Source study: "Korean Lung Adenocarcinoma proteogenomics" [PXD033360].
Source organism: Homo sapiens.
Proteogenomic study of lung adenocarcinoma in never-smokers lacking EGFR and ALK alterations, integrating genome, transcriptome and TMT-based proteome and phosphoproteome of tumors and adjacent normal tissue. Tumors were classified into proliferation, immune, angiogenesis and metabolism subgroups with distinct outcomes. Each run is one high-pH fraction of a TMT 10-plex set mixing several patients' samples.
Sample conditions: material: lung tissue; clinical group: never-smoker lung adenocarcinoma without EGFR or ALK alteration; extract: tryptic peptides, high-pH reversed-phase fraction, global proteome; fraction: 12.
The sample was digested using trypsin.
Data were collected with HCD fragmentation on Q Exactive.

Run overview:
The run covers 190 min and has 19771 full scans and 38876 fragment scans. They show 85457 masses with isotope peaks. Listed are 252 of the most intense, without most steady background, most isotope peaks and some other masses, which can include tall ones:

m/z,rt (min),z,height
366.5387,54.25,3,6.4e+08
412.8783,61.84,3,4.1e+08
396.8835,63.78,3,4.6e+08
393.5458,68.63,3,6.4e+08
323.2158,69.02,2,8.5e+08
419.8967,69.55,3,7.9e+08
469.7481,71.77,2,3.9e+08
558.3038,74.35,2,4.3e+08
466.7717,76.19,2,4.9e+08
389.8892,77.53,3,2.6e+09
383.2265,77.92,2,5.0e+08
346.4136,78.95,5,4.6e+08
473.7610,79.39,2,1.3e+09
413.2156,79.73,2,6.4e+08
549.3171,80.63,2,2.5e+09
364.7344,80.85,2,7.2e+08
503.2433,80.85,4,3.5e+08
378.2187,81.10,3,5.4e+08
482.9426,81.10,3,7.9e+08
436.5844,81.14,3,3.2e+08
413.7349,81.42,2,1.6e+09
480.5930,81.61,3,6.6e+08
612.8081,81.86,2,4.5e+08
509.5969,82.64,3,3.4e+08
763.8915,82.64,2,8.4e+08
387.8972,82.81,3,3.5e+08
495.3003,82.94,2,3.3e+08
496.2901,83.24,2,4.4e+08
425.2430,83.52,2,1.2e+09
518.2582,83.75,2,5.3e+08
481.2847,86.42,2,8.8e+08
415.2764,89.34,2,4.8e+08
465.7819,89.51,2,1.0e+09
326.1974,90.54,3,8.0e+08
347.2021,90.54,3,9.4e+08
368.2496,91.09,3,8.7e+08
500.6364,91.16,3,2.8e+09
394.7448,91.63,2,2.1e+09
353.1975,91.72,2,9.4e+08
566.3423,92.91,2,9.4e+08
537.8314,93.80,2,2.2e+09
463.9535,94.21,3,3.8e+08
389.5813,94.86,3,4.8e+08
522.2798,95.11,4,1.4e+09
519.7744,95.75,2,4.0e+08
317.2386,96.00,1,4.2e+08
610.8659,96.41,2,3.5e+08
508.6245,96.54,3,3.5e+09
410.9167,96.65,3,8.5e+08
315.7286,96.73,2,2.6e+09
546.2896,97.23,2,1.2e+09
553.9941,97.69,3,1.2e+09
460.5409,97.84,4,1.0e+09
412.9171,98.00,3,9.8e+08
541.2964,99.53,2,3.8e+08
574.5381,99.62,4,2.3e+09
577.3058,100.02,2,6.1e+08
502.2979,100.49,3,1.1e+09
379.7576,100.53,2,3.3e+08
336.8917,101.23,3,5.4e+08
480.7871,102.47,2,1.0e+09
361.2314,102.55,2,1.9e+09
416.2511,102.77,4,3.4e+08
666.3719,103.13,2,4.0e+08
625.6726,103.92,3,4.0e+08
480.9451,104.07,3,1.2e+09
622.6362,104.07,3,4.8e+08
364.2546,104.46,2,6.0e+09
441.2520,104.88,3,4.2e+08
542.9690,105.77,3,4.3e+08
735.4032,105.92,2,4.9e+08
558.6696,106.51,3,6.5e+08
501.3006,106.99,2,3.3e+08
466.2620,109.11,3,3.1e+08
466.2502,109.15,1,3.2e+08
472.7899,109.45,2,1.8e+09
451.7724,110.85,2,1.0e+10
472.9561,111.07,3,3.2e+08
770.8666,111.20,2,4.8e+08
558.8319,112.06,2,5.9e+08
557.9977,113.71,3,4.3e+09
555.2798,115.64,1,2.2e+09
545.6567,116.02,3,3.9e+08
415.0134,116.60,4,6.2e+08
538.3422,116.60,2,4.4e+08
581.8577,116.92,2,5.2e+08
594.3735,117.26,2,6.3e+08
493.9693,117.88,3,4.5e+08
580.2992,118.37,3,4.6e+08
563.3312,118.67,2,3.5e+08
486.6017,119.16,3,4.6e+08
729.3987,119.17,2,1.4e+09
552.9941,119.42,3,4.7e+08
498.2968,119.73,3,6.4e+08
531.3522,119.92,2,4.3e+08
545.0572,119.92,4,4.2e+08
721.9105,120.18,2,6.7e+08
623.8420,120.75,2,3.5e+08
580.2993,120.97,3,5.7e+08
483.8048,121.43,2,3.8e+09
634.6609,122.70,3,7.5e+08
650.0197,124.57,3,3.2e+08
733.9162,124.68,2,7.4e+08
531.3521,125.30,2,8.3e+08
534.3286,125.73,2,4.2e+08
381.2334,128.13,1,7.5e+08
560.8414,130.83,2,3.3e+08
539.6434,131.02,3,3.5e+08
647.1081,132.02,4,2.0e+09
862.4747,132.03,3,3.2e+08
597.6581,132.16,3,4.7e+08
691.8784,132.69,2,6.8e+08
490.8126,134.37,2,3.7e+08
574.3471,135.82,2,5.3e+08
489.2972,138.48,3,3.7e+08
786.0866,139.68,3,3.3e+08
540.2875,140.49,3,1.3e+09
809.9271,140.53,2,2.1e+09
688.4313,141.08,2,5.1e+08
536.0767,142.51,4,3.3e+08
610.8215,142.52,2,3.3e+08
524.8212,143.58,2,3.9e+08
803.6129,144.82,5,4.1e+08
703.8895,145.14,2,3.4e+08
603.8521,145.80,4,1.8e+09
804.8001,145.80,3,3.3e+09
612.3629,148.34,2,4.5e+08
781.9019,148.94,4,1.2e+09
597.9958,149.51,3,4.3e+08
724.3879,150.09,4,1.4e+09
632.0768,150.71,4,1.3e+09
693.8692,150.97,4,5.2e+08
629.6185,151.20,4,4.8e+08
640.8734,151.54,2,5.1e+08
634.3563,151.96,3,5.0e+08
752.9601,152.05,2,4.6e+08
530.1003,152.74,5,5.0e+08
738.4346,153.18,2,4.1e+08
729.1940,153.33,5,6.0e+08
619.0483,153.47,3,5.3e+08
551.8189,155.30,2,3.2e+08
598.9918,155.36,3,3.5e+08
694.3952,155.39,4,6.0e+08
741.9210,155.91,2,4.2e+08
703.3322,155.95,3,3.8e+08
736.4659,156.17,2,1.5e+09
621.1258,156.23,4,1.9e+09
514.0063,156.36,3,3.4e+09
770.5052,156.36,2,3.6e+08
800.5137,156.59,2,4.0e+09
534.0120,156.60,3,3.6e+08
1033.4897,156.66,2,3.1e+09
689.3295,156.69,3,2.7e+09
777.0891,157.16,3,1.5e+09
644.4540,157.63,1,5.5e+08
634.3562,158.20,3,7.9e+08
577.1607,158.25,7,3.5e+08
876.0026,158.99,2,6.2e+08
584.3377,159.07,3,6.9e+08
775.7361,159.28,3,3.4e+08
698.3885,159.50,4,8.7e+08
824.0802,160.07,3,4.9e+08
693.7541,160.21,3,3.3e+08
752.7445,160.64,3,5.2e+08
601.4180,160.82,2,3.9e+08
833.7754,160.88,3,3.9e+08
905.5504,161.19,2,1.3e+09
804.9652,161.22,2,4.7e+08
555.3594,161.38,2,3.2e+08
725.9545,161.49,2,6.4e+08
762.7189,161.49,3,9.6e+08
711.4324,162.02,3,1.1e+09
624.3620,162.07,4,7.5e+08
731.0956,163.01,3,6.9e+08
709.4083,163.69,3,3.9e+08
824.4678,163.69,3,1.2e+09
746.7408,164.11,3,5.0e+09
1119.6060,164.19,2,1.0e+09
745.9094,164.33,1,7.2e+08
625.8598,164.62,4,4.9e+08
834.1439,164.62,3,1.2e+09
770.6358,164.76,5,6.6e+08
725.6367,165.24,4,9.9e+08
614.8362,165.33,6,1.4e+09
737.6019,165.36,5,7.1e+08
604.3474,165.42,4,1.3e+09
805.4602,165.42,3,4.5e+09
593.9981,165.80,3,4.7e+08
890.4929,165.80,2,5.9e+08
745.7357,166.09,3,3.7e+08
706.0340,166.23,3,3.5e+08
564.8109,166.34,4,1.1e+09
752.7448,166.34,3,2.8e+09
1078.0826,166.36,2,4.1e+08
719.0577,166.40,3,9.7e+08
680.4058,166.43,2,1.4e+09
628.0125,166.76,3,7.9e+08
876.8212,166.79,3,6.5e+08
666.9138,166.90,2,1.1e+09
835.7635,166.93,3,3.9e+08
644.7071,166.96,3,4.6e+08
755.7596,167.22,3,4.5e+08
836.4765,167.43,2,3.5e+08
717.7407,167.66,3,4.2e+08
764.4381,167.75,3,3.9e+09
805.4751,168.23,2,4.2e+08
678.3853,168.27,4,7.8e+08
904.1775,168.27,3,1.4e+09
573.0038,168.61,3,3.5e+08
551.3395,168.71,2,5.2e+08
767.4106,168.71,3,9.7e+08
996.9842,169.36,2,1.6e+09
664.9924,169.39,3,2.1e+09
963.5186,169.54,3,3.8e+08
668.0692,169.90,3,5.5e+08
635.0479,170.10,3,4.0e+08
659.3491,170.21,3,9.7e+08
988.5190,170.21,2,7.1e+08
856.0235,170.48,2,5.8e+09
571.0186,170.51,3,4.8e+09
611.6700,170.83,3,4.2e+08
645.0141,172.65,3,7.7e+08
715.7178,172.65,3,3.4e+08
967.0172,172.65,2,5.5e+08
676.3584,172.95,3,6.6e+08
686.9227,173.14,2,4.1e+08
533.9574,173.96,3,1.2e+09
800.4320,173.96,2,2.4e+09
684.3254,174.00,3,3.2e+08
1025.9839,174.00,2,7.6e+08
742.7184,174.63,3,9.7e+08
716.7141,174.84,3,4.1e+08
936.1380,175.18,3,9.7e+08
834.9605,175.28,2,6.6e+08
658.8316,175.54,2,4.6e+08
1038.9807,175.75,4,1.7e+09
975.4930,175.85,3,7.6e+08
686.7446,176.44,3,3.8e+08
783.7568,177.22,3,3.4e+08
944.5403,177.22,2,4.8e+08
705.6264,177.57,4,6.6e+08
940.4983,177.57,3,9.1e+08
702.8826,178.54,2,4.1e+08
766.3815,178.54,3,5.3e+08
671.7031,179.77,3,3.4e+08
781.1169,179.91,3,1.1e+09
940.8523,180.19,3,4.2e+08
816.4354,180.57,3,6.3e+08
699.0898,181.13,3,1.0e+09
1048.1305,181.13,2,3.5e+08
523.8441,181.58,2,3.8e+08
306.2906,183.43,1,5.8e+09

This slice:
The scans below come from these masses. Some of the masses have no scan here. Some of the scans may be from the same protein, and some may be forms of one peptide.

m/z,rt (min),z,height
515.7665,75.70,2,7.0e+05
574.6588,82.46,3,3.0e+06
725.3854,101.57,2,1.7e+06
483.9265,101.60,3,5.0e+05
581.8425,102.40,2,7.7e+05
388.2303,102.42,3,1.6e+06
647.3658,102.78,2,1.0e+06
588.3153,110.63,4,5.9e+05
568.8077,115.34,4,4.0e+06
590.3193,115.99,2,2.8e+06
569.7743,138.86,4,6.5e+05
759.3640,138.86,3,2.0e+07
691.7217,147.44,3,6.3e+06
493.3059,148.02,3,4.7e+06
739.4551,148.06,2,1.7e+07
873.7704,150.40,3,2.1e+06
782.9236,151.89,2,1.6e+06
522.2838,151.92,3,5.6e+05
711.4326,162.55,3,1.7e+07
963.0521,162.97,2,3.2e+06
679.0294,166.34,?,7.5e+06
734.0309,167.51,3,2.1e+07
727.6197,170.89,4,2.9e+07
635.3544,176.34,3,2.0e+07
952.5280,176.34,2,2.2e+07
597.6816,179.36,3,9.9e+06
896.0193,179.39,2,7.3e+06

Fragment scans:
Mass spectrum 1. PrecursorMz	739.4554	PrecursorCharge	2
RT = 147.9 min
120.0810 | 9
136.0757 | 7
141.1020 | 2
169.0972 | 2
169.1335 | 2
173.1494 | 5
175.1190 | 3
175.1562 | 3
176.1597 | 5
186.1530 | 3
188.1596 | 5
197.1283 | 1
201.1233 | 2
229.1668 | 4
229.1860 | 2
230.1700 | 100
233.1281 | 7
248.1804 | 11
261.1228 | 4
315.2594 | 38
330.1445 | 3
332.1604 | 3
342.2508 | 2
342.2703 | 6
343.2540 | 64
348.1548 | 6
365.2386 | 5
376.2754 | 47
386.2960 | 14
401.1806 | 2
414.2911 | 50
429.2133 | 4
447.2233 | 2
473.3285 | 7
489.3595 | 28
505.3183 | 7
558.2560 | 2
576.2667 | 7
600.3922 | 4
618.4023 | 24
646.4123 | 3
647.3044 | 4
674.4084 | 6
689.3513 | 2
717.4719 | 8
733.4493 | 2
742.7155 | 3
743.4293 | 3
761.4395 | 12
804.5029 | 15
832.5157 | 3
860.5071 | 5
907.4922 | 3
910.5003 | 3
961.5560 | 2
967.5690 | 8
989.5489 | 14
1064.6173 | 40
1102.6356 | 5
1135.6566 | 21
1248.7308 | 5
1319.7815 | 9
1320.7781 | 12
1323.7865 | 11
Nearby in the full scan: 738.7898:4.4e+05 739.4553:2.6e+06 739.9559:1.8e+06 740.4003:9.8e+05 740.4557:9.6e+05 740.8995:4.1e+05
First choice: [+229.1629]-IAPYSVEIK[+229.1629]
Confidence in the match: very strong, 99%
Alternatives: -
Peaks accounted for: cleaved tag at 230.1700; b1 at 343.2540; b2 at 414.2911; y1 at 376.2754; y7 at 1064.6173; a1 at 315.2594; y2 at 489.3595; y3 at 618.4023; y8 at 1135.6566; y5 at 804.5029; a2 at 386.2960; b7 at 989.5489; b5 at 761.4395; y4 at 717.4719; y6 at 967.5690; int PYSVE at 576.2667; int PY-CO at 233.1281; Y immonium at 136.0757; int PYS at 348.1548; b4 at 674.4084; b8 at 1102.6356; b6 at 860.5071; y3-H2O at 600.3922; int PY at 261.1228; int PYS-H2O at 330.1445; a4 at 646.4123; b5-H2O at 743.4293; a6 at 832.5157; int APY at 332.1604; int AP at 169.0972; a7 at 961.5560; int PYSV at 447.2233; int PYSVEI at 689.3513; int AP-CO at 141.1020; a5 at 733.4493

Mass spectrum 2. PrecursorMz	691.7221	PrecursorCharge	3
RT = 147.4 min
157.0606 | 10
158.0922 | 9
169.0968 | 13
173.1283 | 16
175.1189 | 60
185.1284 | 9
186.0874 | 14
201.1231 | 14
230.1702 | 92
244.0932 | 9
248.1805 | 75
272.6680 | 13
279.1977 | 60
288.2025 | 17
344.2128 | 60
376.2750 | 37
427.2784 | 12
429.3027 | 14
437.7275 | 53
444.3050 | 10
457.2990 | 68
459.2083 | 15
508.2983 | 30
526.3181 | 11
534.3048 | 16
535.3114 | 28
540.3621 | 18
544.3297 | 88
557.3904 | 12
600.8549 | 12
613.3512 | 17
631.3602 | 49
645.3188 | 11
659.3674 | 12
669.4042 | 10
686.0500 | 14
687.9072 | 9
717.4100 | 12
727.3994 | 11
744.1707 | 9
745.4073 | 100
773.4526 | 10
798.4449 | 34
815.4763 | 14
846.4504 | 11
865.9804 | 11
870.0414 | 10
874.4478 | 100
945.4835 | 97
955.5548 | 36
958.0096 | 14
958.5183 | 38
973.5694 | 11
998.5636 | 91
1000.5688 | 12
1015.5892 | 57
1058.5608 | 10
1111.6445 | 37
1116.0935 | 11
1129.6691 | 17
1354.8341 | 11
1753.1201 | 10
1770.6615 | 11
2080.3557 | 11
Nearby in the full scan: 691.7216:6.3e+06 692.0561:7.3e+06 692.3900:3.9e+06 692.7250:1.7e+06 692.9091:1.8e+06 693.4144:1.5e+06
First choice: [+229.1629]-NLSSNEAISLEEIRIR
Confidence in the match: very strong, 99%
Alternatives: -
Peaks accounted for: b5 at 745.4073; b6 at 874.4478; b7 at 945.4835; cleaved tag at 230.1702; y8-NH3 at 998.5636; b3 at 544.3297; b2 at 457.2990; b1 at 344.2128; y4++ at 279.1977; y1 at 175.1189; y8 at 1015.5892; b4 at 631.3602; y9-NH3 at 1111.6445; y6-NH3 at 798.4449; y8++ at 508.2983; y4-NH3 at 540.3621; b4-H2O at 613.3512; y2 at 288.2025; int LS-CO at 173.1283; int SLEE at 459.2083; int LS at 201.1231; y6 at 815.4763; a2 at 429.3027; p-NH3+++ at 686.0500; a5 at 717.4100; y4 at 557.3904; y3-NH3 at 427.2784; a6 at 846.4504; b3-H2O at 526.3181; b5-H2O at 727.3994; y3 at 444.3050; y5-NH3 at 669.4042; b8 at 1058.5608; int NE at 244.0932; y1-NH3 at 158.0922; int AI at 185.1284

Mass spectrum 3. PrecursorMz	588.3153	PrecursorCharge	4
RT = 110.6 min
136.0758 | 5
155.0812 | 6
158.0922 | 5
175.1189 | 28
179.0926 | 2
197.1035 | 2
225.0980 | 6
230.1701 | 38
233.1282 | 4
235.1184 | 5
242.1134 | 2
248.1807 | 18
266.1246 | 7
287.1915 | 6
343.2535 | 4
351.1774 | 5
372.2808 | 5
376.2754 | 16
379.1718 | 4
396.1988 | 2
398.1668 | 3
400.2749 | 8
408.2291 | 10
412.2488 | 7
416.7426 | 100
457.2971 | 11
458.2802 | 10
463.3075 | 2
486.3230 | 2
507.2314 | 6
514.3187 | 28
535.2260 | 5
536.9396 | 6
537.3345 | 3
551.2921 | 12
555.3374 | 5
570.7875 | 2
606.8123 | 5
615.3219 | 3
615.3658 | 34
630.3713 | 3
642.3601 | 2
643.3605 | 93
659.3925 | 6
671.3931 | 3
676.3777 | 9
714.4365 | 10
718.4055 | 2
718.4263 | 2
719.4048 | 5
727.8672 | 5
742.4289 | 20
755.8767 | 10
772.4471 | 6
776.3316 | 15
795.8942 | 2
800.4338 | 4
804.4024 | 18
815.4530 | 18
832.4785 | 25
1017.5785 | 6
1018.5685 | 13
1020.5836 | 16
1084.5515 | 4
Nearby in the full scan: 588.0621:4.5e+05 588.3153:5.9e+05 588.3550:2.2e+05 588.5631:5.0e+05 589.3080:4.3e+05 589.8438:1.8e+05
First choice: [+229.1629]-GLGGEVPGSHQGPDPYRQLR isolated at M+1
Confidence in the match: very strong, 99%
Alternatives: -
Peaks accounted for: y6++ at 416.7426; b5 at 643.3605; cleaved tag at 230.1701; a5 at 615.3658; y1 at 175.1189; b4 at 514.3187; y6 at 832.4785; b6 at 742.4289; y6-NH3 at 815.4530; y14++ at 804.4024; y9++ at 551.2921; b3 at 457.2971; y13++ at 755.8767; a6 at 714.4365; y6-NH3++ at 408.2291; b2 at 400.2749; int HQ at 266.1246; int PGSHQ at 507.2314; b1 at 287.1915; int PG at 155.0812; int SH at 225.0980; a2 at 372.2808; Y immonium at 136.0758; y1-NH3 at 158.0922; y5-NH3 iso1 at 719.4048; y4-NH3 at 555.3374; y10-NH3++ at 606.8123; int PGSH at 379.1718; y9-NH3 at 1084.5515; y10++ at 615.3219; int QGPD at 398.1668; y14-NH3++ at 795.8942; int PGS at 242.1134; a4 at 486.3230; int SH-CO at 197.1035; y5-NH3 at 718.4055

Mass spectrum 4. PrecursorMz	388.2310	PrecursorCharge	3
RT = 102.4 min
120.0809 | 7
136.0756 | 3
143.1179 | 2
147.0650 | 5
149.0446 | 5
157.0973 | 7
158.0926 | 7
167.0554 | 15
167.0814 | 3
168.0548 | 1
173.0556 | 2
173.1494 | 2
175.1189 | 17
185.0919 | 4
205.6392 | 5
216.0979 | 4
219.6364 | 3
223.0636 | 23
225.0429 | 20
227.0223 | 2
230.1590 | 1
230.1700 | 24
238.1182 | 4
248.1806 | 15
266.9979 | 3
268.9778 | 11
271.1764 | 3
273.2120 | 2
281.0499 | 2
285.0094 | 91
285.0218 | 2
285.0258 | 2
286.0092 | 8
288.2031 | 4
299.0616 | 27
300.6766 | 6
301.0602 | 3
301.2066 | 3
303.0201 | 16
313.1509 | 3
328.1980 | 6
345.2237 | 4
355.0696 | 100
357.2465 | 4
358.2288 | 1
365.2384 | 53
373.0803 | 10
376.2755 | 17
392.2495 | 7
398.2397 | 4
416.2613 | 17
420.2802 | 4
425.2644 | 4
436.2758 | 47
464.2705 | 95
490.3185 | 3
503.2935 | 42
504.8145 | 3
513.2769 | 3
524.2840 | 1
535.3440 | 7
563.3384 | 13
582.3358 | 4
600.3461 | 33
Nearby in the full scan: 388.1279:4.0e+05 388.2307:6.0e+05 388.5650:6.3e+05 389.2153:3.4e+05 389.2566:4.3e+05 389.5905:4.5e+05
First choice: [+229.1629]-YAVPSAGLR
Confidence in the match: very strong, 99%
Alternatives: -
Peaks accounted for: b2 at 464.2705; a1 at 365.2384; a2 at 436.2758; y5 at 503.2935; y6 at 600.3461; cleaved tag at 230.1700; y4 at 416.2613; y1 at 175.1189; b3 at 563.3384; int PS-CO at 157.0973; y1-NH3 at 158.0926; a3 at 535.3440; y3-NH3 at 328.1980; y6++ at 300.6766; y6-H2O at 582.3358; y3 at 345.2237; int SAG at 216.0979; int PS at 185.0919; y2 at 288.2031; int PSAG at 313.1509; y2-NH3 at 271.1764; int PS-H2O at 167.0814; Y immonium at 136.0756

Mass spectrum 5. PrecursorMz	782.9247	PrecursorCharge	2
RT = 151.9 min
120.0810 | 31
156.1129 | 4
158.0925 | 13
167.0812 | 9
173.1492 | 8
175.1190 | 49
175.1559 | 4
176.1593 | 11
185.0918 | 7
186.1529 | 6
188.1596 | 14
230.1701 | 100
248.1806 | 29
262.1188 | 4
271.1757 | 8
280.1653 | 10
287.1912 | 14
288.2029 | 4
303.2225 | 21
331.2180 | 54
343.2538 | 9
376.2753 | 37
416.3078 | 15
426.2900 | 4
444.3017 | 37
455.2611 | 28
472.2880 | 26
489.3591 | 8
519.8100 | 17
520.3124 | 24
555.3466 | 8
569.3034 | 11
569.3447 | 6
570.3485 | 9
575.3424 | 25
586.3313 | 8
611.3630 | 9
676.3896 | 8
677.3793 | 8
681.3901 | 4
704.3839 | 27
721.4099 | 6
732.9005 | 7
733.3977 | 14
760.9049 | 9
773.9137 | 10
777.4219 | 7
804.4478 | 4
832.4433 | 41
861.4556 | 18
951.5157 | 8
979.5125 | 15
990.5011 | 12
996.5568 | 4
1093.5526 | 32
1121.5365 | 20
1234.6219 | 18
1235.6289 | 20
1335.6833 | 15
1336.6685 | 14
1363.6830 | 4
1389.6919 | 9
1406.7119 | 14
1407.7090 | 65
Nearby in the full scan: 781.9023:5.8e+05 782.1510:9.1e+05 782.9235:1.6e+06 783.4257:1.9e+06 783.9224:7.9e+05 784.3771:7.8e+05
First choice: [+229.1629]-TIMEQFNPSLR
Confidence in the match: very strong, 99%
Alternatives: -
Peaks accounted for: cleaved tag at 230.1701; b1 at 331.2180; y1 at 175.1190; b5 at 832.4433; b2 at 444.3017; b7 at 1093.5526; F immonium at 120.0810; y4-NH3 at 455.2611; b4 at 704.3839; y4 at 472.2880; b3 at 575.3424; a1 at 303.2225; y10 iso1 at 1235.6289; y9 at 1121.5365; y10 at 1234.6219; y7 at 861.4556; a2 at 416.3078; b6 at 979.5125; y6 at 733.3977; y1-NH3 at 158.0925; y8 at 990.5011; y5-NH3 at 569.3034; p-H2O++ at 773.9137; int PS-H2O at 167.0812; y5 at 586.3313; y2-NH3 at 271.1757; a6 at 951.5157; a4 at 676.3896; int PS at 185.0918; a5 at 804.4478; int FN at 262.1188; y2 at 288.2029; b2-H2O at 426.2900

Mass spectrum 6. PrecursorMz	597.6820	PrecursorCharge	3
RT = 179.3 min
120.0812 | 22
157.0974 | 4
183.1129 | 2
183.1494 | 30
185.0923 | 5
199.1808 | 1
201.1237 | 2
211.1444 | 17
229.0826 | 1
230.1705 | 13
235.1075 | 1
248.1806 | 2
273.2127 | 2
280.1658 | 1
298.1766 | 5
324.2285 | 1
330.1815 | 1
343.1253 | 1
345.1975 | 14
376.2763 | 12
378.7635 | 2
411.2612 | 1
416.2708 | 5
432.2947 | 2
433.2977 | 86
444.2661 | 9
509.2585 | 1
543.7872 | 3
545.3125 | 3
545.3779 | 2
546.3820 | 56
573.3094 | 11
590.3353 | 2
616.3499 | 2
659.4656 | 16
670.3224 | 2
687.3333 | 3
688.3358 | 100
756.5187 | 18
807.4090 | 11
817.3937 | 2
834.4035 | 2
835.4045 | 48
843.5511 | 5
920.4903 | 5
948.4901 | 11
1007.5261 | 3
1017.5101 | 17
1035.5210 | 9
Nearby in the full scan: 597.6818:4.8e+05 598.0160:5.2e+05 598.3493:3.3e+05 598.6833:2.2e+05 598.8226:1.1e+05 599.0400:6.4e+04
First choice: [+229.1629]-DVEDFLSPLLGK[+229.1629]
Confidence in the match: very strong, 99%
Alternatives: -
Peaks accounted for: b4 at 688.3358; y2 at 433.2977; y3 at 546.3820; b5 at 835.4045; int PL-CO at 183.1494; F immonium at 120.0812; y5 at 756.5187; int PL at 211.1444; b7-H2O at 1017.5101; y4 at 659.4656; b1 at 345.1975; cleaved tag at 230.1705; y1 at 376.2763; b6 at 948.4901; b3 at 573.3094; a5 at 807.4090; b7 at 1035.5210; b2 at 444.2661; y6 at 843.5511; int SP at 185.0923; a2 at 416.2708; a6 at 920.4903; int LSP at 298.1766; int SP-CO at 157.0974; a7 at 1007.5261; a3 at 545.3125; y5++ at 378.7635; b4-H2O at 670.3224; int LS at 201.1237; b5-H2O at 817.3937; int LS-H2O at 183.1129; int LSP-H2O at 280.1658; int PLL at 324.2285; int LSPL at 411.2612

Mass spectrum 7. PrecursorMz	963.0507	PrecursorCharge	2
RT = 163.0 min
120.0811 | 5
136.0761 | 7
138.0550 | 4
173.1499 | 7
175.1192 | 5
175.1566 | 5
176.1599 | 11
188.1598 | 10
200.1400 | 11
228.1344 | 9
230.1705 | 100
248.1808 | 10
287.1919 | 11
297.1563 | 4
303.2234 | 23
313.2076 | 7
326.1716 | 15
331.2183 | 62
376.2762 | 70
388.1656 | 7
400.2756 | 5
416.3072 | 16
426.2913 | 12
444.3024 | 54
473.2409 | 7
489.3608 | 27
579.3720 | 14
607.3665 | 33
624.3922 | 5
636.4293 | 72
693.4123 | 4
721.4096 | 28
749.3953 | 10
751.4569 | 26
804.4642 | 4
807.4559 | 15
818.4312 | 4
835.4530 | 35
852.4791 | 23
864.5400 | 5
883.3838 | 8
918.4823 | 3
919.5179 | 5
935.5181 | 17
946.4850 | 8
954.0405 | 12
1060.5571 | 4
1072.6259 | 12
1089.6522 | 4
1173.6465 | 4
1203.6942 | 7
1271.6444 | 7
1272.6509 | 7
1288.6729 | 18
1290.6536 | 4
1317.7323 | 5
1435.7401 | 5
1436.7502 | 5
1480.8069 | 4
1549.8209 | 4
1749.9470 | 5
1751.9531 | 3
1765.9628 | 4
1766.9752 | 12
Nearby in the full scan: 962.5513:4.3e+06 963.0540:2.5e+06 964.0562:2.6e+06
First choice: no reliable match

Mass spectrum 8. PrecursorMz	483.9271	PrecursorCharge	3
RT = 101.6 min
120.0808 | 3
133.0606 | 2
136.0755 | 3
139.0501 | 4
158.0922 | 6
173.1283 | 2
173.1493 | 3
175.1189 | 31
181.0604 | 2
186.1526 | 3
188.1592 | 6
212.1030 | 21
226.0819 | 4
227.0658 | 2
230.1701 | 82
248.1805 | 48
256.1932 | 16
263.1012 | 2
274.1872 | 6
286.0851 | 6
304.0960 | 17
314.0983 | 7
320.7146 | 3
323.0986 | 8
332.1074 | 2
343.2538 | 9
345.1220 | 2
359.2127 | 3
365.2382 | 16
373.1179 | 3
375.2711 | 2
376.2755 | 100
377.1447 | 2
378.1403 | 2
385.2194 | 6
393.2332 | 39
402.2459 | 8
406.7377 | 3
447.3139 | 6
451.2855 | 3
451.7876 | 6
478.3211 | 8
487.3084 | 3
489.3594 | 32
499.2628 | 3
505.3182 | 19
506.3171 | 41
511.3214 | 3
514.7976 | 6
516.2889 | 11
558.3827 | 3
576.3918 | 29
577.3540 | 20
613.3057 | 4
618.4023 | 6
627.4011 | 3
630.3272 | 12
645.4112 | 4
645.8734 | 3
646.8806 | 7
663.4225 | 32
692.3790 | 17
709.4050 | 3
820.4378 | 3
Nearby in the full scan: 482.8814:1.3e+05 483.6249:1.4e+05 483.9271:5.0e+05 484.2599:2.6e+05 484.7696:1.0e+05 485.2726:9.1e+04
First choice: [+229.1629]-YLADQNNQVR
Confidence in the match: very strong, 99%
Alternatives: -
Peaks accounted for: cleaved tag at 230.1701; b2 at 506.3171; b1 at 393.2332; y1 at 175.1189; b3 at 577.3540; b4 at 692.3790; a1 at 365.2382; y5 at 630.3272; y4 at 516.2889; y3 at 402.2459; a2 at 478.3211; y1-NH3 at 158.0922; y2 at 274.1872; y3-NH3 at 385.2194; y5-NH3 at 613.3057; Y immonium at 136.0755; y4-NH3 at 499.2628; b5 at 820.4378

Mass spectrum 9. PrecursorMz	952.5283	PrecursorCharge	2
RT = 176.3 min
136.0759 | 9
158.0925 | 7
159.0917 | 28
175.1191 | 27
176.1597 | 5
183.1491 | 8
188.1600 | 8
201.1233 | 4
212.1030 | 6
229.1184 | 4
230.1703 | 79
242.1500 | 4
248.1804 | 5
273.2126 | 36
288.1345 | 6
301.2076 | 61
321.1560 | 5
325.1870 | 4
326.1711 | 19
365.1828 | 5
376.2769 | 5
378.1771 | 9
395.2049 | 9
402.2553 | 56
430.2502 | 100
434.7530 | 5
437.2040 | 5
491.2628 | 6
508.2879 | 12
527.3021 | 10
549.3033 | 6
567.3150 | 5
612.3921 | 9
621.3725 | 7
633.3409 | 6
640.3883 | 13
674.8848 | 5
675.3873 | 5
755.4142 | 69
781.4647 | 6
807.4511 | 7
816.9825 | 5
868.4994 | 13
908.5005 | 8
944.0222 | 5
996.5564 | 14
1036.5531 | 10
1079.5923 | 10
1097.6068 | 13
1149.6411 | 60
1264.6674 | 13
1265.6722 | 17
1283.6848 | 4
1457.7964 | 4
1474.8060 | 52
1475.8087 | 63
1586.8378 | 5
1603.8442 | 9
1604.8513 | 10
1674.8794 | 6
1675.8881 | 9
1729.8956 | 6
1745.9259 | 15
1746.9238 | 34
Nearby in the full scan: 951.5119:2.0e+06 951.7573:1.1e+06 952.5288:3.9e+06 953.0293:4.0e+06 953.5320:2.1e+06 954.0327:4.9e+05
First choice: [+229.1629]-AEPIDIQTWILGYR
Confidence in the match: very strong, 99%
Alternatives: -
Peaks accounted for: b2 at 430.2502; cleaved tag at 230.1703; b5 at 755.4142; y12 iso1 at 1475.8087; b1 at 301.2076; y9 at 1149.6411; a2 at 402.2553; y12 at 1474.8060; a1 at 273.2126; W immonium at 159.0917; y1 at 175.1191; int PID at 326.1711; b9-H2O at 1265.6722; b7 at 996.5564; b4 at 640.3883; b6 at 868.4994; y10 at 1264.6674; b8 at 1097.6068; y4 at 508.2879; y8 at 1036.5531; y13 iso1 at 1604.8513; b3 at 527.3021; b8-H2O at 1079.5923; y13 at 1603.8442; y3-NH3 at 378.1771; y3 at 395.2049; Y immonium at 136.0759; a4 at 612.3921; y7 at 908.5005; y6 at 807.4511; y1-NH3 at 158.0925; y5 at 621.3725; y4-NH3 at 491.2628; int TW at 288.1345; y2-NH3 at 321.1560; int PIDIQ at 567.3150; p-NH3++ at 944.0222; int IQ at 242.1500; b9 at 1283.6848; int ID at 229.1184; int ID-CO at 201.1233

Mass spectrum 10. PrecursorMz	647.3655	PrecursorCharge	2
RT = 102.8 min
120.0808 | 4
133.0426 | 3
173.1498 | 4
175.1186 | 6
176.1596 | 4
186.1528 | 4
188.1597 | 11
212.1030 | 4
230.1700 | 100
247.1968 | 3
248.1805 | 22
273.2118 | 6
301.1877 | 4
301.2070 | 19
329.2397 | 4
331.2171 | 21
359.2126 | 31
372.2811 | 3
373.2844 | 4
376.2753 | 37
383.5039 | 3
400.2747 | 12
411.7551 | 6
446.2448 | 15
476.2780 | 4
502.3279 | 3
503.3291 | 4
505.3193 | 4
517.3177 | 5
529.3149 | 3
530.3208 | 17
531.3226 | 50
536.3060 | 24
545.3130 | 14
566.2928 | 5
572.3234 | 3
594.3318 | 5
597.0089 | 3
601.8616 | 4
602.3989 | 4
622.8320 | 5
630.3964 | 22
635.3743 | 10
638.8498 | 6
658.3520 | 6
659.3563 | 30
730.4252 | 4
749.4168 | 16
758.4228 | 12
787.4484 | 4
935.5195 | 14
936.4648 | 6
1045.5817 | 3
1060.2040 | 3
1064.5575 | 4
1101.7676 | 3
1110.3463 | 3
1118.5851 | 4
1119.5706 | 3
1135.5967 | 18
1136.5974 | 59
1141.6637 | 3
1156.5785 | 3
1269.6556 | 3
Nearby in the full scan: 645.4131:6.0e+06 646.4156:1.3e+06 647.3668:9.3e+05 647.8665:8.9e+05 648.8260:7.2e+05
First choice: [+229.1629]-ESVNVC[+57.0215]K[+229.1629]
Confidence in the match: very strong, 99%
Alternatives: -
Peaks accounted for: cleaved tag at 230.1700; y1 at 376.2753; b1 at 359.2126; b4 at 659.3563; y2 at 536.3060; a1 at 331.2171; y4 at 749.4168; b2 at 446.2448; y6 at 935.5195; b3 at 545.3130; b5 at 758.4228; y3 at 635.3743; p-NH3++ at 638.8498; a3 at 517.3177; a5 at 730.4252; C(cam) immonium at 133.0426

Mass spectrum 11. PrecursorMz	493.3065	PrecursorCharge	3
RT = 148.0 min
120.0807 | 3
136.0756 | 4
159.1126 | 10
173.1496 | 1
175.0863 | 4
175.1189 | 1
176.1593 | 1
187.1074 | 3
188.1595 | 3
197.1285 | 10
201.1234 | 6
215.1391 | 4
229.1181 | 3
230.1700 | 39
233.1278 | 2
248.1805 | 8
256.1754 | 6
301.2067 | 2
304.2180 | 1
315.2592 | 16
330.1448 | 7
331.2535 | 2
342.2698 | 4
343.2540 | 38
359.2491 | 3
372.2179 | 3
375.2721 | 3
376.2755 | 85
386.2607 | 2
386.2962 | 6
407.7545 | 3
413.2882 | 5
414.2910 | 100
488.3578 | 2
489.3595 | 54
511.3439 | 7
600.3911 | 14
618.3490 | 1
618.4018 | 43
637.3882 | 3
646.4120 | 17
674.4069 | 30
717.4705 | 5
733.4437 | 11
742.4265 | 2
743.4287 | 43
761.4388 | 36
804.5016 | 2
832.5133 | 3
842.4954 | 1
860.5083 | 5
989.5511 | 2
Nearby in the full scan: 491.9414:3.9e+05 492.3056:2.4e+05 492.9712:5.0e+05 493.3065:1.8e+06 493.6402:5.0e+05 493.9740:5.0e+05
The same neutral mass as scan 1, at another charge and at about the same time. The peaks in common include scan 1's b5, b6, b7, y1, y2, y3, y4 and y5.
First choice: [+229.1629]-IAPYSVEIK[+229.1629]
Confidence in the match: very strong, 99%
Alternatives: -
Peaks accounted for: b2 at 414.2910; y1 at 376.2755; y2 at 489.3595; b5-H2O at 743.4287; y3 at 618.4018; cleaved tag at 230.1700; b1 at 343.2540; b5 at 761.4388; b4 at 674.4069; a4 at 646.4120; a1 at 315.2592; y3-H2O at 600.3911; a5 at 733.4437; int SV-CO at 159.1126; b3 at 511.3439; a2 at 386.2962; int VE-CO at 201.1234; y4 at 717.4705; b6 at 860.5083; Y immonium at 136.0756; int VE at 229.1181; a6 at 832.5133; y1-NH3 at 359.2491; int SV at 187.1074; y5 at 804.5016; b7 at 989.5511; b6-H2O at 842.4954

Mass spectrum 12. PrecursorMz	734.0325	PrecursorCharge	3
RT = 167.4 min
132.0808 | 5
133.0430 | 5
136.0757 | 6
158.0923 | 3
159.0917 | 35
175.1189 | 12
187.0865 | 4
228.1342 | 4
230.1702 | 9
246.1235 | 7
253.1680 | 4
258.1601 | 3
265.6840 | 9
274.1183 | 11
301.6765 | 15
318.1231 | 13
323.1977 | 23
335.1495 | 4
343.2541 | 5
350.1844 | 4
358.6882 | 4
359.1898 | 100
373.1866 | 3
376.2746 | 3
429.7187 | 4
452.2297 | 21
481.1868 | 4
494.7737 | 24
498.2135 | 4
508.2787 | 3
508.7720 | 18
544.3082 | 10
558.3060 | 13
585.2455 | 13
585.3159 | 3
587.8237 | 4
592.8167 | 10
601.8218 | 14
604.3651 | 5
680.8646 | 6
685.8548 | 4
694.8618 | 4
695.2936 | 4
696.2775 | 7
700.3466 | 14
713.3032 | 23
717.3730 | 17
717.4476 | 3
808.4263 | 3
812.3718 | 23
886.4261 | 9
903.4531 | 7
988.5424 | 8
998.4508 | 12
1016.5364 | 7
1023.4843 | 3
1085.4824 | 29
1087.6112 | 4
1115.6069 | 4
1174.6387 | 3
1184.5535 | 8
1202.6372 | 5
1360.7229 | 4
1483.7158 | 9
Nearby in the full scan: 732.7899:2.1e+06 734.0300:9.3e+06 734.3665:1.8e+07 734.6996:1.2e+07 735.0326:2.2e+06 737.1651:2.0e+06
First choice: [+229.1629]-TRDDWLVSWVQSYC[+57.0215]R
Confidence in the match: very strong, 99%
Alternatives: -
Peaks accounted for: b4++ at 359.1898; W immonium at 159.0917; y8 at 1085.4824; y5 at 713.3032; y6 at 812.3718; b5++ at 452.2297; b6++ at 508.7720; b4 at 717.3730; b3++ at 301.6765; b4-NH3 at 700.3466; b8++ at 601.8218; y4 at 585.2455; y2-NH3 at 318.1231; b7++ at 558.3060; y1 at 175.1189; y7 at 998.4508; int SW at 274.1183; b8-H2O++ at 592.8167; b5-NH3 at 886.4261; y11 at 1483.7158; cleaved tag at 230.1702; a6 at 988.5424; y9 at 1184.5535; b6 at 1016.5364; b5 at 903.4531; y5-NH3 at 696.2775; int SW-CO at 246.1235; Y immonium at 136.0757; b8 at 1202.6372; C(cam) immonium at 133.0430; b7 at 1115.6069; y2 at 335.1495; b9++ at 694.8618; y3-NH3 at 481.1868; int VQ at 228.1342; y3 at 498.2135; b4-H2O++ at 350.1844; b9-H2O++ at 685.8548; a7 at 1087.6112; y5-H2O at 695.2936; b3-NH3 at 585.3159; y1-NH3 at 158.0923; int VSW at 373.1866; a8 at 1174.6387; b11++ at 808.4263

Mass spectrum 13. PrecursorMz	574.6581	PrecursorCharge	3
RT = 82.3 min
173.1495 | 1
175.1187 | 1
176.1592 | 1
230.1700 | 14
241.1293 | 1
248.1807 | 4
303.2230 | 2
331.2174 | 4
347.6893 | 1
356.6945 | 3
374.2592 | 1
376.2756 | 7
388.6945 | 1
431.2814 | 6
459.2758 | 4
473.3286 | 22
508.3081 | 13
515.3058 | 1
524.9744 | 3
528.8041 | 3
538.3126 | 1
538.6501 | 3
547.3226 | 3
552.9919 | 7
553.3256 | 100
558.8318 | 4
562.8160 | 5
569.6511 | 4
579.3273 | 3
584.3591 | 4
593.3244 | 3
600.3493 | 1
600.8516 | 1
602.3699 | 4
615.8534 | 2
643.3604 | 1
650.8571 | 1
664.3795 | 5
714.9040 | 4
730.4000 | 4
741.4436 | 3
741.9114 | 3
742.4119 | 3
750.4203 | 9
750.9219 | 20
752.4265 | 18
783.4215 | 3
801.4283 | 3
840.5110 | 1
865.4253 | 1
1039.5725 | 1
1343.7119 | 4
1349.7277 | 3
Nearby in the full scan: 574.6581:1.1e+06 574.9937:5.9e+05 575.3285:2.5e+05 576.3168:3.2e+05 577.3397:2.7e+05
First choice: [+229.1629]-TQM[+15.9949]TSAVREPK[+229.1629]
Confidence in the match: very strong, 99%
Alternatives: -
Peaks accounted for: p-CH4SO+++ at 553.3256; y2 at 473.3286; cleaved tag at 230.1700; y7++ at 508.3081; y1 at 376.2756; a2 at 431.2814; b1 at 331.2174; y3-H2O at 584.3591; y8++ at 558.8318; y3 at 602.3699; b2 at 459.2758; b6-CH4SO at 801.4283; y4-NH3 at 741.4436; a1 at 303.2230; y5-NH3 at 840.5110; b4-CH4SO at 643.3604; b6 at 865.4253

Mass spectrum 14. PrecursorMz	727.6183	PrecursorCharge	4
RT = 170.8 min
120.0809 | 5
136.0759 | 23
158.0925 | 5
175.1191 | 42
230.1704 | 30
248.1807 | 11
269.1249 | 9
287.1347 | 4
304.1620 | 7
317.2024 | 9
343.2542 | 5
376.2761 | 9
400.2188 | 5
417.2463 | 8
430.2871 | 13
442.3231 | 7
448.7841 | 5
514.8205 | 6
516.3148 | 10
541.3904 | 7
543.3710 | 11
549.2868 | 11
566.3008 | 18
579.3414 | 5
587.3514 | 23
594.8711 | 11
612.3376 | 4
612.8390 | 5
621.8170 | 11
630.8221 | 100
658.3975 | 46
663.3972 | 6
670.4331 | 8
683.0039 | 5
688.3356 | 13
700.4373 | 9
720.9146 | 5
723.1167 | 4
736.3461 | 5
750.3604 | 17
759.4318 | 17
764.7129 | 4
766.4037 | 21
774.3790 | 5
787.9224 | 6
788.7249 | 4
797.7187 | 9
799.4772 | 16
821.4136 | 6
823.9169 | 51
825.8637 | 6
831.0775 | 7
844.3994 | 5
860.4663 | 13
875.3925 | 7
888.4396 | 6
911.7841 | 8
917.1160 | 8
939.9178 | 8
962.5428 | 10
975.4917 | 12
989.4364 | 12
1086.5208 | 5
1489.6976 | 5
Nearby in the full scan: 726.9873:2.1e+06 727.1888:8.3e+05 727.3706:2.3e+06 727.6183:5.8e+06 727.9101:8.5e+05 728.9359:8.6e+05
First choice: [+229.1629]-SLLDTLREVC[+57.0215]DDERDC[+57.0215]IAVLER isolated at M+1
Confidence in the match: very strong, 99%
Alternatives: -
Peaks accounted for: y10++ at 630.8221; b12++ at 823.9169; b4 at 658.3975; y1 at 175.1191; cleaved tag at 230.1704; y5 at 587.3514; b11++ at 766.4037; y9++ at 566.3008; y18+++ at 750.3604; y7 at 860.4663; b2 at 430.2871; y11++ at 688.3356; y8 at 975.4917; b3 at 543.3710; y10-H2O++ at 621.8170; y4 at 516.3148; b1 at 317.2024; b18+++ at 797.7187; y6 at 700.4373; y3 at 417.2463; y15++ at 939.9178; y2 at 304.1620; y14++ at 875.3925; b7++ at 514.8205; b13++ at 888.4396; y13++ at 825.8637; b15+++ at 683.0039; b16+++ at 736.3461; y1-NH3 at 158.0925; y3-NH3 at 400.2188; b8++ at 579.3414; p-NH3++++ at 723.1167; y2-NH3 at 287.1347

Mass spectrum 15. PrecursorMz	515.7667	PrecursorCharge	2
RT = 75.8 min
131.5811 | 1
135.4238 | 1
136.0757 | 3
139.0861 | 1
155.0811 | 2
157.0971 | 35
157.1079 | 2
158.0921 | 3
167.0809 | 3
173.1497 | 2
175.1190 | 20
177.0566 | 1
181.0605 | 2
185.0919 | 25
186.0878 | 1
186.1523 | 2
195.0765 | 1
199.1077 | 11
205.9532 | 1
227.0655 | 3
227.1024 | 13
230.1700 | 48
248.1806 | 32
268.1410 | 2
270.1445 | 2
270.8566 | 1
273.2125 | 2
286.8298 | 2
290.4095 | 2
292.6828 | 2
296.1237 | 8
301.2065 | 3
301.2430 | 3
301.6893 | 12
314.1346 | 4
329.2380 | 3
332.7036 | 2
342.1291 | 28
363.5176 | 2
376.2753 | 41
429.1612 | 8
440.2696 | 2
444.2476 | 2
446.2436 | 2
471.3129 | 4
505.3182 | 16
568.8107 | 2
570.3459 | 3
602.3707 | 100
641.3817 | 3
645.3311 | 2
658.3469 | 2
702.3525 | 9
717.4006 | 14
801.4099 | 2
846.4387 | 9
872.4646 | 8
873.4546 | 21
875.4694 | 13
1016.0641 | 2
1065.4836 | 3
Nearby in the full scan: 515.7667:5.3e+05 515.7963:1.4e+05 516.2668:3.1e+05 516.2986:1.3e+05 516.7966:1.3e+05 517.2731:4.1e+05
First choice: SPEDPEK[+229.1629]
Confidence in the match: very strong, 98%
Alternatives: -
Peaks accounted for: y3 at 602.3707; cleaved tag at 230.1700; y1 at 376.2753; a2 at 157.0971; int PED at 342.1291; b2 at 185.0919; y2 at 505.3182; y4 at 717.4006; int PE at 227.1024; int PE-CO at 199.1077; y5 at 846.4387; b3-H2O at 296.1237; b4 at 429.1612; b3 at 314.1346; b2-H2O at 167.0809

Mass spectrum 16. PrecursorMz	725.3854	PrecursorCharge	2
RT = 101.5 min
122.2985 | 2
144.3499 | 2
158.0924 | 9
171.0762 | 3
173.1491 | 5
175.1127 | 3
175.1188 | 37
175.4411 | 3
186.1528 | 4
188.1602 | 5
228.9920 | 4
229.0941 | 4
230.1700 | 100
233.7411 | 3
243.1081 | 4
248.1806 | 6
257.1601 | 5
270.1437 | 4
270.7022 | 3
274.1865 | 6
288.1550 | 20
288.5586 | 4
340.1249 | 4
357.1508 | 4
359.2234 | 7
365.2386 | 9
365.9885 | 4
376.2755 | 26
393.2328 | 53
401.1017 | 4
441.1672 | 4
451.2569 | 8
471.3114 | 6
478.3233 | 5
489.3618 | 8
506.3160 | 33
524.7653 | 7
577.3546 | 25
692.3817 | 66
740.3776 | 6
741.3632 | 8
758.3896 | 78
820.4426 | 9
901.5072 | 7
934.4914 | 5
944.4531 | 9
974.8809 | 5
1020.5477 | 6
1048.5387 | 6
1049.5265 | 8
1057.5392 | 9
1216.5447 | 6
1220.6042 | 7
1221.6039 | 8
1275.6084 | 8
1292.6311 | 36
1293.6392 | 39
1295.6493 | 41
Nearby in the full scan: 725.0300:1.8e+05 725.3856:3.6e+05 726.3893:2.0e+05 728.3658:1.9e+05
Same neutral mass as scan 8, in a different charge state and at about the same time. Shared peaks include scan 8's b1, b2, b3, b4, b5, y1 and y2.
First choice: [+229.1629]-YLADQNNQVR
Confidence in the match: very strong, 99%
Alternatives: -
Peaks accounted for: cleaved tag at 230.1700; y6 at 758.3896; b4 at 692.3817; b1 at 393.2328; y1 at 175.1188; b2 at 506.3160; b3 at 577.3546; y1-NH3 at 158.0924; b5 at 820.4426; y8 at 944.4531; a1 at 365.2386; y9 at 1057.5392; y6-NH3 at 741.3632; y2 at 274.1865; b6 at 934.4914; a2 at 478.3233; y2-NH3 at 257.1601; int NN at 229.0941; int QNN at 357.1508; int QN at 243.1081

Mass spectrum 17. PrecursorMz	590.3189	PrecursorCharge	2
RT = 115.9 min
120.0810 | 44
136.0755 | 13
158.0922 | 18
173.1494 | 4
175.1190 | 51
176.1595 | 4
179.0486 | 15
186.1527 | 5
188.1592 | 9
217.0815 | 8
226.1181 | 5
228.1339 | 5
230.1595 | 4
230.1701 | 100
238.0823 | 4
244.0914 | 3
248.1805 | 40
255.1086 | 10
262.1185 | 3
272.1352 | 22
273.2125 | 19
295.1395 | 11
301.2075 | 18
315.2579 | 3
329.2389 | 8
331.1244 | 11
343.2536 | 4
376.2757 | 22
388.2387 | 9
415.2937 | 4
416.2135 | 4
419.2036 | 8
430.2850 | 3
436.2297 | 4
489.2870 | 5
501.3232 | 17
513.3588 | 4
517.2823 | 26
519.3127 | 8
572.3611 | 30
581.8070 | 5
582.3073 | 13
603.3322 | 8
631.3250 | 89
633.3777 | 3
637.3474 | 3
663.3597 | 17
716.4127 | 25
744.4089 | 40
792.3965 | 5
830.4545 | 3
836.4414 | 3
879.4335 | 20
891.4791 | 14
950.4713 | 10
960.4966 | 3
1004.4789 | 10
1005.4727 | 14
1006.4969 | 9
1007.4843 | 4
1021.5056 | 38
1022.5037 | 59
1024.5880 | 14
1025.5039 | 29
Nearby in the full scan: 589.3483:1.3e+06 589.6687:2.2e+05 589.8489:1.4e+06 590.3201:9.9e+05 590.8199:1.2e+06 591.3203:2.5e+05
First choice: [+229.1629]-ASENIFNR
Confidence in the match: very strong, 99%
Alternatives: -
Peaks accounted for: cleaved tag at 230.1701; b4 at 631.3250; y1 at 175.1190; F immonium at 120.0810; b5 at 744.4089; b3 at 517.2823; a5 at 716.4127; y2-NH3 at 272.1352; y7 at 879.4335; a1 at 273.2125; y1-NH3 at 158.0922; b1 at 301.2075; y5 at 663.3597; b6 at 891.4791; int SEN at 331.1244; b2 at 388.2387; int SE at 217.0815; y3-NH3 at 419.2036; a4 at 603.3322; p-NH3++ at 581.8070; y6 at 792.3965; int NI at 228.1339; a3 at 489.2870; y3 at 436.2297; int EN at 244.0914; int FN at 262.1185

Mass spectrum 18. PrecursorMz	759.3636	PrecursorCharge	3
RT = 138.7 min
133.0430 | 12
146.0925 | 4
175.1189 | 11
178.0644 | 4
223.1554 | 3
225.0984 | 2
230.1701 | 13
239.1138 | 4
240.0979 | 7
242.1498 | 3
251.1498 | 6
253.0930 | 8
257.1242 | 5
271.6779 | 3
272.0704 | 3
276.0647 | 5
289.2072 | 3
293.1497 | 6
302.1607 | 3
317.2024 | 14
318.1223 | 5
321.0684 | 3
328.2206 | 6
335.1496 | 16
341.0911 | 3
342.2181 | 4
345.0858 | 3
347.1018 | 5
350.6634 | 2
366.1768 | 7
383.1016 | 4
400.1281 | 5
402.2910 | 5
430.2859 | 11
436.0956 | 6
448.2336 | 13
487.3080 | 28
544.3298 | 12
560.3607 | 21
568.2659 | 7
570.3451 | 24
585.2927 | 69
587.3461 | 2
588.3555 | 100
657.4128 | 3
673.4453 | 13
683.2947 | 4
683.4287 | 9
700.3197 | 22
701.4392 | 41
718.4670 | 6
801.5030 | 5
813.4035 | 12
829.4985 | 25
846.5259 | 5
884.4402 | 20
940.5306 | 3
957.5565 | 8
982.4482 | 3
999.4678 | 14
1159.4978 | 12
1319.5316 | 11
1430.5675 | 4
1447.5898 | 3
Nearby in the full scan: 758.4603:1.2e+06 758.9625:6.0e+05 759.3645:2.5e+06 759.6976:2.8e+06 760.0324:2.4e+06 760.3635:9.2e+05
First choice: [+229.1629]-SLGTIQQC[+57.0215]C[+57.0215]DAIDHLC[+57.0215]R
Confidence in the match: very strong, 99%
Alternatives: -
Peaks accounted for: b4 at 588.3555; y4 at 585.2927; b5 at 701.4392; b3 at 487.3080; b6 at 829.4985; b4-H2O at 570.3451; y5 at 700.3197; a4 at 560.3607; y7 at 884.4402; y2 at 335.1496; y8 at 999.4678; b1 at 317.2024; a5 at 673.4453; y3 at 448.2336; cleaved tag at 230.1701; y9 at 1159.4978; C(cam) immonium at 133.0430; y6 at 813.4035; b2 at 430.2859; y1 at 175.1189; y10 at 1319.5316; b5-H2O at 683.4287; b7 at 957.5565; int DH at 253.0930; y4-NH3 at 568.2659; int IDH at 366.1768; y4++ at 293.1497; int HL at 251.1498; int C[+57.0215]C[+57.0215]D at 436.0956; a6 at 801.5030; int QQ at 257.1242; int C[+57.0215]DA at 347.1018; a2 at 402.2910; y2-NH3 at 318.1223; int C[+57.0215]D at 276.0647; y11-NH3 at 1430.5675; y5-NH3 at 683.2947; y11 at 1447.5898; a1 at 289.2072; int IQ at 242.1498; int C[+57.0215]C[+57.0215] at 321.0684; int HL-CO at 223.1554; y8-NH3 at 982.4482; b7-NH3 at 940.5306; int DH-CO at 225.0984; y5++ at 350.6634

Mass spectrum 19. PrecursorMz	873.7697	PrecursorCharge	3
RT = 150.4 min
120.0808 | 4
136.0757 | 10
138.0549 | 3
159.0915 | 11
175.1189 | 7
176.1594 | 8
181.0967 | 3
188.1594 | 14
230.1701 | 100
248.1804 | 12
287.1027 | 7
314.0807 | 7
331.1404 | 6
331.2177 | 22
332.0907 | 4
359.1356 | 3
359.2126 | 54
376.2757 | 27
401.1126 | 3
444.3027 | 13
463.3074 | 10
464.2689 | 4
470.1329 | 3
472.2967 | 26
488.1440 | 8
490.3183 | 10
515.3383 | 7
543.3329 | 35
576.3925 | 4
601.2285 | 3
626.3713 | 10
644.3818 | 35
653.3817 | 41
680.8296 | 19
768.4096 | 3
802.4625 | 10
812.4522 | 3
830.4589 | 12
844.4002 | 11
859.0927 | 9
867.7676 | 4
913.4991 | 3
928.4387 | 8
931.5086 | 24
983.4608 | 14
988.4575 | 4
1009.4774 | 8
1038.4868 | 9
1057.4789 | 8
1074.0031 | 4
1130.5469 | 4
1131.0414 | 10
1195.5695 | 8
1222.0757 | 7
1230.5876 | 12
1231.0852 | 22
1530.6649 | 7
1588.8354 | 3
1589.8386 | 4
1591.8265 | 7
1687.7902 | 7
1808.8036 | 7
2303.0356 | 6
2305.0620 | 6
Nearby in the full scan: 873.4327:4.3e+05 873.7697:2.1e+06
First choice: [+229.1629]-ELATWTPTEFREC[+57.0215]DYNK[+229.1629] isolated at M+1
Confidence in the match: very strong, 99%
Alternatives: -
Peaks accounted for: cleaved tag at 230.1701; b1 at 359.2126; y3 at 653.3817; b4 at 644.3818; b3 at 543.3329; y1 at 376.2757; b2 at 472.2967; b6 at 931.5086; a1 at 331.2177; y8++ at 680.8296; b14++ at 983.4608; a2 at 444.3027; b5 at 830.4589; W immonium at 159.0915; y11++ at 844.4002; Y immonium at 136.0757; y2 at 490.3183; y16++ iso1 at 1131.0414; b4-H2O at 626.3713; a5 at 802.4625; y14++ at 1038.4868; y6 at 1057.4789; y5 at 928.4387; y7-H2O at 1195.5695; y11 at 1687.7902; a3 at 515.3383; F immonium at 120.0808; y15++ at 1074.0031; p-NH3+++ at 867.7676; y16++ at 1130.5469; b5-H2O at 812.4522; y4 at 768.4096; b6-H2O at 913.4991

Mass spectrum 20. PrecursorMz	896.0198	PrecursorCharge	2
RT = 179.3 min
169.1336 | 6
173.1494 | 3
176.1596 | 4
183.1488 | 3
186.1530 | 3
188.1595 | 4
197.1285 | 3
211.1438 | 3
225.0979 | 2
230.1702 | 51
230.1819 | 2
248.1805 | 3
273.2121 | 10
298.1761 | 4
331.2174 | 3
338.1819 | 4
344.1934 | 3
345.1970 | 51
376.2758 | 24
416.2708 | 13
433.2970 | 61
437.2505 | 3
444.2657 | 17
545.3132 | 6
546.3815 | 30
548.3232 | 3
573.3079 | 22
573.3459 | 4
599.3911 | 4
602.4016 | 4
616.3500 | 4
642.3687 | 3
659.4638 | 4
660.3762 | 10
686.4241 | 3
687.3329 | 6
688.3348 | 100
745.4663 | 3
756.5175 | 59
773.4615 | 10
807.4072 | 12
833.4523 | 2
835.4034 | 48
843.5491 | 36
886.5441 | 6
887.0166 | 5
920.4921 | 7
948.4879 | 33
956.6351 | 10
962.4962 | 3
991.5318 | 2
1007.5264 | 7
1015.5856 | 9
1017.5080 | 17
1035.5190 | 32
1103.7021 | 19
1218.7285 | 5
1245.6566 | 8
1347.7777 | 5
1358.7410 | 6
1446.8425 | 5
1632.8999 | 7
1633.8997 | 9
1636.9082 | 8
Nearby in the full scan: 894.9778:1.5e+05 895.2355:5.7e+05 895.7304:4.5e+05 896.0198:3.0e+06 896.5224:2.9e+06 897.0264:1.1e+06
The same neutral mass as scan 6, at another charge and at about the same time. The peaks in common include that scan's b6, b7, y1, y2, y3, y4, y5 and y6.
First choice: [+229.1629]-DVEDFLSPLLGK[+229.1629]
Confidence in the match: very strong, 99%
Alternatives: -
Peaks accounted for: b4 at 688.3348; y2 at 433.2970; y5 at 756.5175; cleaved tag at 230.1702; b1 at 345.1970; b5 at 835.4034; y6 at 843.5491; b6 at 948.4879; b7 at 1035.5190; y3 at 546.3815; y1 at 376.2758; b3 at 573.3079; y8 at 1103.7021; b7-H2O at 1017.5080; b2 at 444.2657; a2 at 416.2708; a5 at 807.4072; y7 at 956.6351; b9 at 1245.6566; a6 at 920.4921; a7 at 1007.5264; a3 at 545.3132; b10 at 1358.7410; y10 at 1347.7777; p-H2O++ at 887.0166; y11 at 1446.8425; y9 at 1218.7285; y4 at 659.4638; int LSP at 298.1761; int PL at 211.1438; int PL-CO at 183.1488

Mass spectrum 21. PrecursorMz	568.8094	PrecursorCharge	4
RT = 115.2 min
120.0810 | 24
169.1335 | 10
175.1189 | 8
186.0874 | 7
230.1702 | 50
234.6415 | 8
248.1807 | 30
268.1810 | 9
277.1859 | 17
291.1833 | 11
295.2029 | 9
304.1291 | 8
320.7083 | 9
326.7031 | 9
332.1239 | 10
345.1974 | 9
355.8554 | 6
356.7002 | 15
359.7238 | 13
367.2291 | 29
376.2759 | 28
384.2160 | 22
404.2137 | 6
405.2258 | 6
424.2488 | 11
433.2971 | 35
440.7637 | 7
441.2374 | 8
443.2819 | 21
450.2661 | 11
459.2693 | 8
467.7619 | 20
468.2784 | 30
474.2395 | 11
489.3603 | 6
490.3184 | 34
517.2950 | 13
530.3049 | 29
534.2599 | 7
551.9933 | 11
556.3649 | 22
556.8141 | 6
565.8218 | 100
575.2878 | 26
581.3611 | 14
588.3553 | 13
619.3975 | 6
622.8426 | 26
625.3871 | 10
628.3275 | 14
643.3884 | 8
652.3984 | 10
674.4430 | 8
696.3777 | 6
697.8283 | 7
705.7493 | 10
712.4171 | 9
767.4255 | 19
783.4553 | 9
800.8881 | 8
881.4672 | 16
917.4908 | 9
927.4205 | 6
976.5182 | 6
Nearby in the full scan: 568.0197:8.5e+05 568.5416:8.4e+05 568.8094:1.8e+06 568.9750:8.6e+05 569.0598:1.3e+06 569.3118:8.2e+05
First choice: [+229.1629]-HTLADNFNPVSEERGK[+229.1629]
Confidence in the match: very strong, 99%
Alternatives: -
Peaks accounted for: y8++ at 565.8218; cleaved tag at 230.1702; y2 at 433.2971; b2 at 468.2784; b1 at 367.2291; y1 at 376.2759; y9++ at 622.8426; F immonium at 120.0810; b5++ at 384.2160; y6++ at 467.7619; b5 at 767.4255; b6 at 881.4672; b3 at 581.3611; y4++ at 359.7238; y7++ at 517.2950; b3++ at 291.1833; y5++ at 424.2488; b2-H2O at 450.2661; b4 at 652.3984; y3++ at 295.2029; y6-NH3 at 917.4908; b4++ at 326.7031; y7+++ at 345.1974; b6++ at 441.2374; b2++ at 234.6415; y8-H2O++ at 556.8141; y10++ at 696.3777

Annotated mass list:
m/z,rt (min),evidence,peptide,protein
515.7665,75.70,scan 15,SPEDPEK[+229.1629],PRKDC (or a close relative)
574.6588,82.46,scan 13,[+229.1629]-TQM[+15.9949]TSAVREPK[+229.1629],PRKDC
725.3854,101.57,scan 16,[+229.1629]-YLADQNNQVR,PPP4R1
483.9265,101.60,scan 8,[+229.1629]-YLADQNNQVR,PPP4R1
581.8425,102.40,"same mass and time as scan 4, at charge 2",[+229.1629]-YAVPSAGLR,PRKDC
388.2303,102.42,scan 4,[+229.1629]-YAVPSAGLR,PRKDC
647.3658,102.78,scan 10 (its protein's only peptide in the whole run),[+229.1629]-ESVNVC[+57.0215]K[+229.1629],PLXNA2 (rests on one peptide)
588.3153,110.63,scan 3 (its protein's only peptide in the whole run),[+229.1629]-GLGGEVPGSHQGPDPYRQLR isolated at M+1,TMEM205 (rests on one peptide)
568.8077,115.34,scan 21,[+229.1629]-HTLADNFNPVSEERGK[+229.1629],M6PR
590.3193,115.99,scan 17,[+229.1629]-ASENIFNR,PPP4R1
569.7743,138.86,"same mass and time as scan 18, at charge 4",[+229.1629]-SLGTIQQC[+57.0215]C[+57.0215]DAIDHLC[+57.0215]R,PRKDC
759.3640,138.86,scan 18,[+229.1629]-SLGTIQQC[+57.0215]C[+57.0215]DAIDHLC[+57.0215]R,PRKDC
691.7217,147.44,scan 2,[+229.1629]-NLSSNEAISLEEIRIR,PRKDC
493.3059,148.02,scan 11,[+229.1629]-IAPYSVEIK[+229.1629],PRKDC
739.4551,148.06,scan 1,[+229.1629]-IAPYSVEIK[+229.1629],PRKDC
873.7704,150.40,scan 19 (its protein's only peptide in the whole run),[+229.1629]-ELATWTPTEFREC[+57.0215]DYNK[+229.1629] isolated at M+1,S100A3 (rests on one peptide)
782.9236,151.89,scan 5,[+229.1629]-TIMEQFNPSLR,BAIAP2
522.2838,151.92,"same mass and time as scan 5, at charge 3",[+229.1629]-TIMEQFNPSLR,BAIAP2
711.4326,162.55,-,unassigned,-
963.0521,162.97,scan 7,unassigned,-
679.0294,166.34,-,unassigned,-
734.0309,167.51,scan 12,[+229.1629]-TRDDWLVSWVQSYC[+57.0215]R,PRKDC
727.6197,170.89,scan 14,[+229.1629]-SLLDTLREVC[+57.0215]DDERDC[+57.0215]IAVLER isolated at M+1,PPP4R1
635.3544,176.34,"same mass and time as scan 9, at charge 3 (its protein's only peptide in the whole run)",[+229.1629]-AEPIDIQTWILGYR,LPGAT1 (rests on one peptide)
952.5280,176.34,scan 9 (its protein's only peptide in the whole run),[+229.1629]-AEPIDIQTWILGYR,LPGAT1 (rests on one peptide)
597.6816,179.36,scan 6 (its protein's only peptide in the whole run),[+229.1629]-DVEDFLSPLLGK[+229.1629],MRPL49 (rests on one peptide)
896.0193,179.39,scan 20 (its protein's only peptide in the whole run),[+229.1629]-DVEDFLSPLLGK[+229.1629],MRPL49 (rests on one peptide)

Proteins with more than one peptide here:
- Scans 1, 2, 4, 11, 12, 13, 15 and 18: 7 peptides of DNA-dependent protein kinase catalytic subunit (PRKDC, P78527). These scans cover residues 100-108, 206-216, 265-273, 694-700, 839-854, 1120-1136 and 3268-3282 of its 4128 residues. 1 of the peptides could also come from a close relative.
- Scans 8, 14, 16 and 17: 3 peptides of Serine/threonine-protein phosphatase 4 regulatory subunit 1 (PPP4R1, Q8TF05). These scans cover residues 56-63, 69-90 and 139-148 of its 950 residues.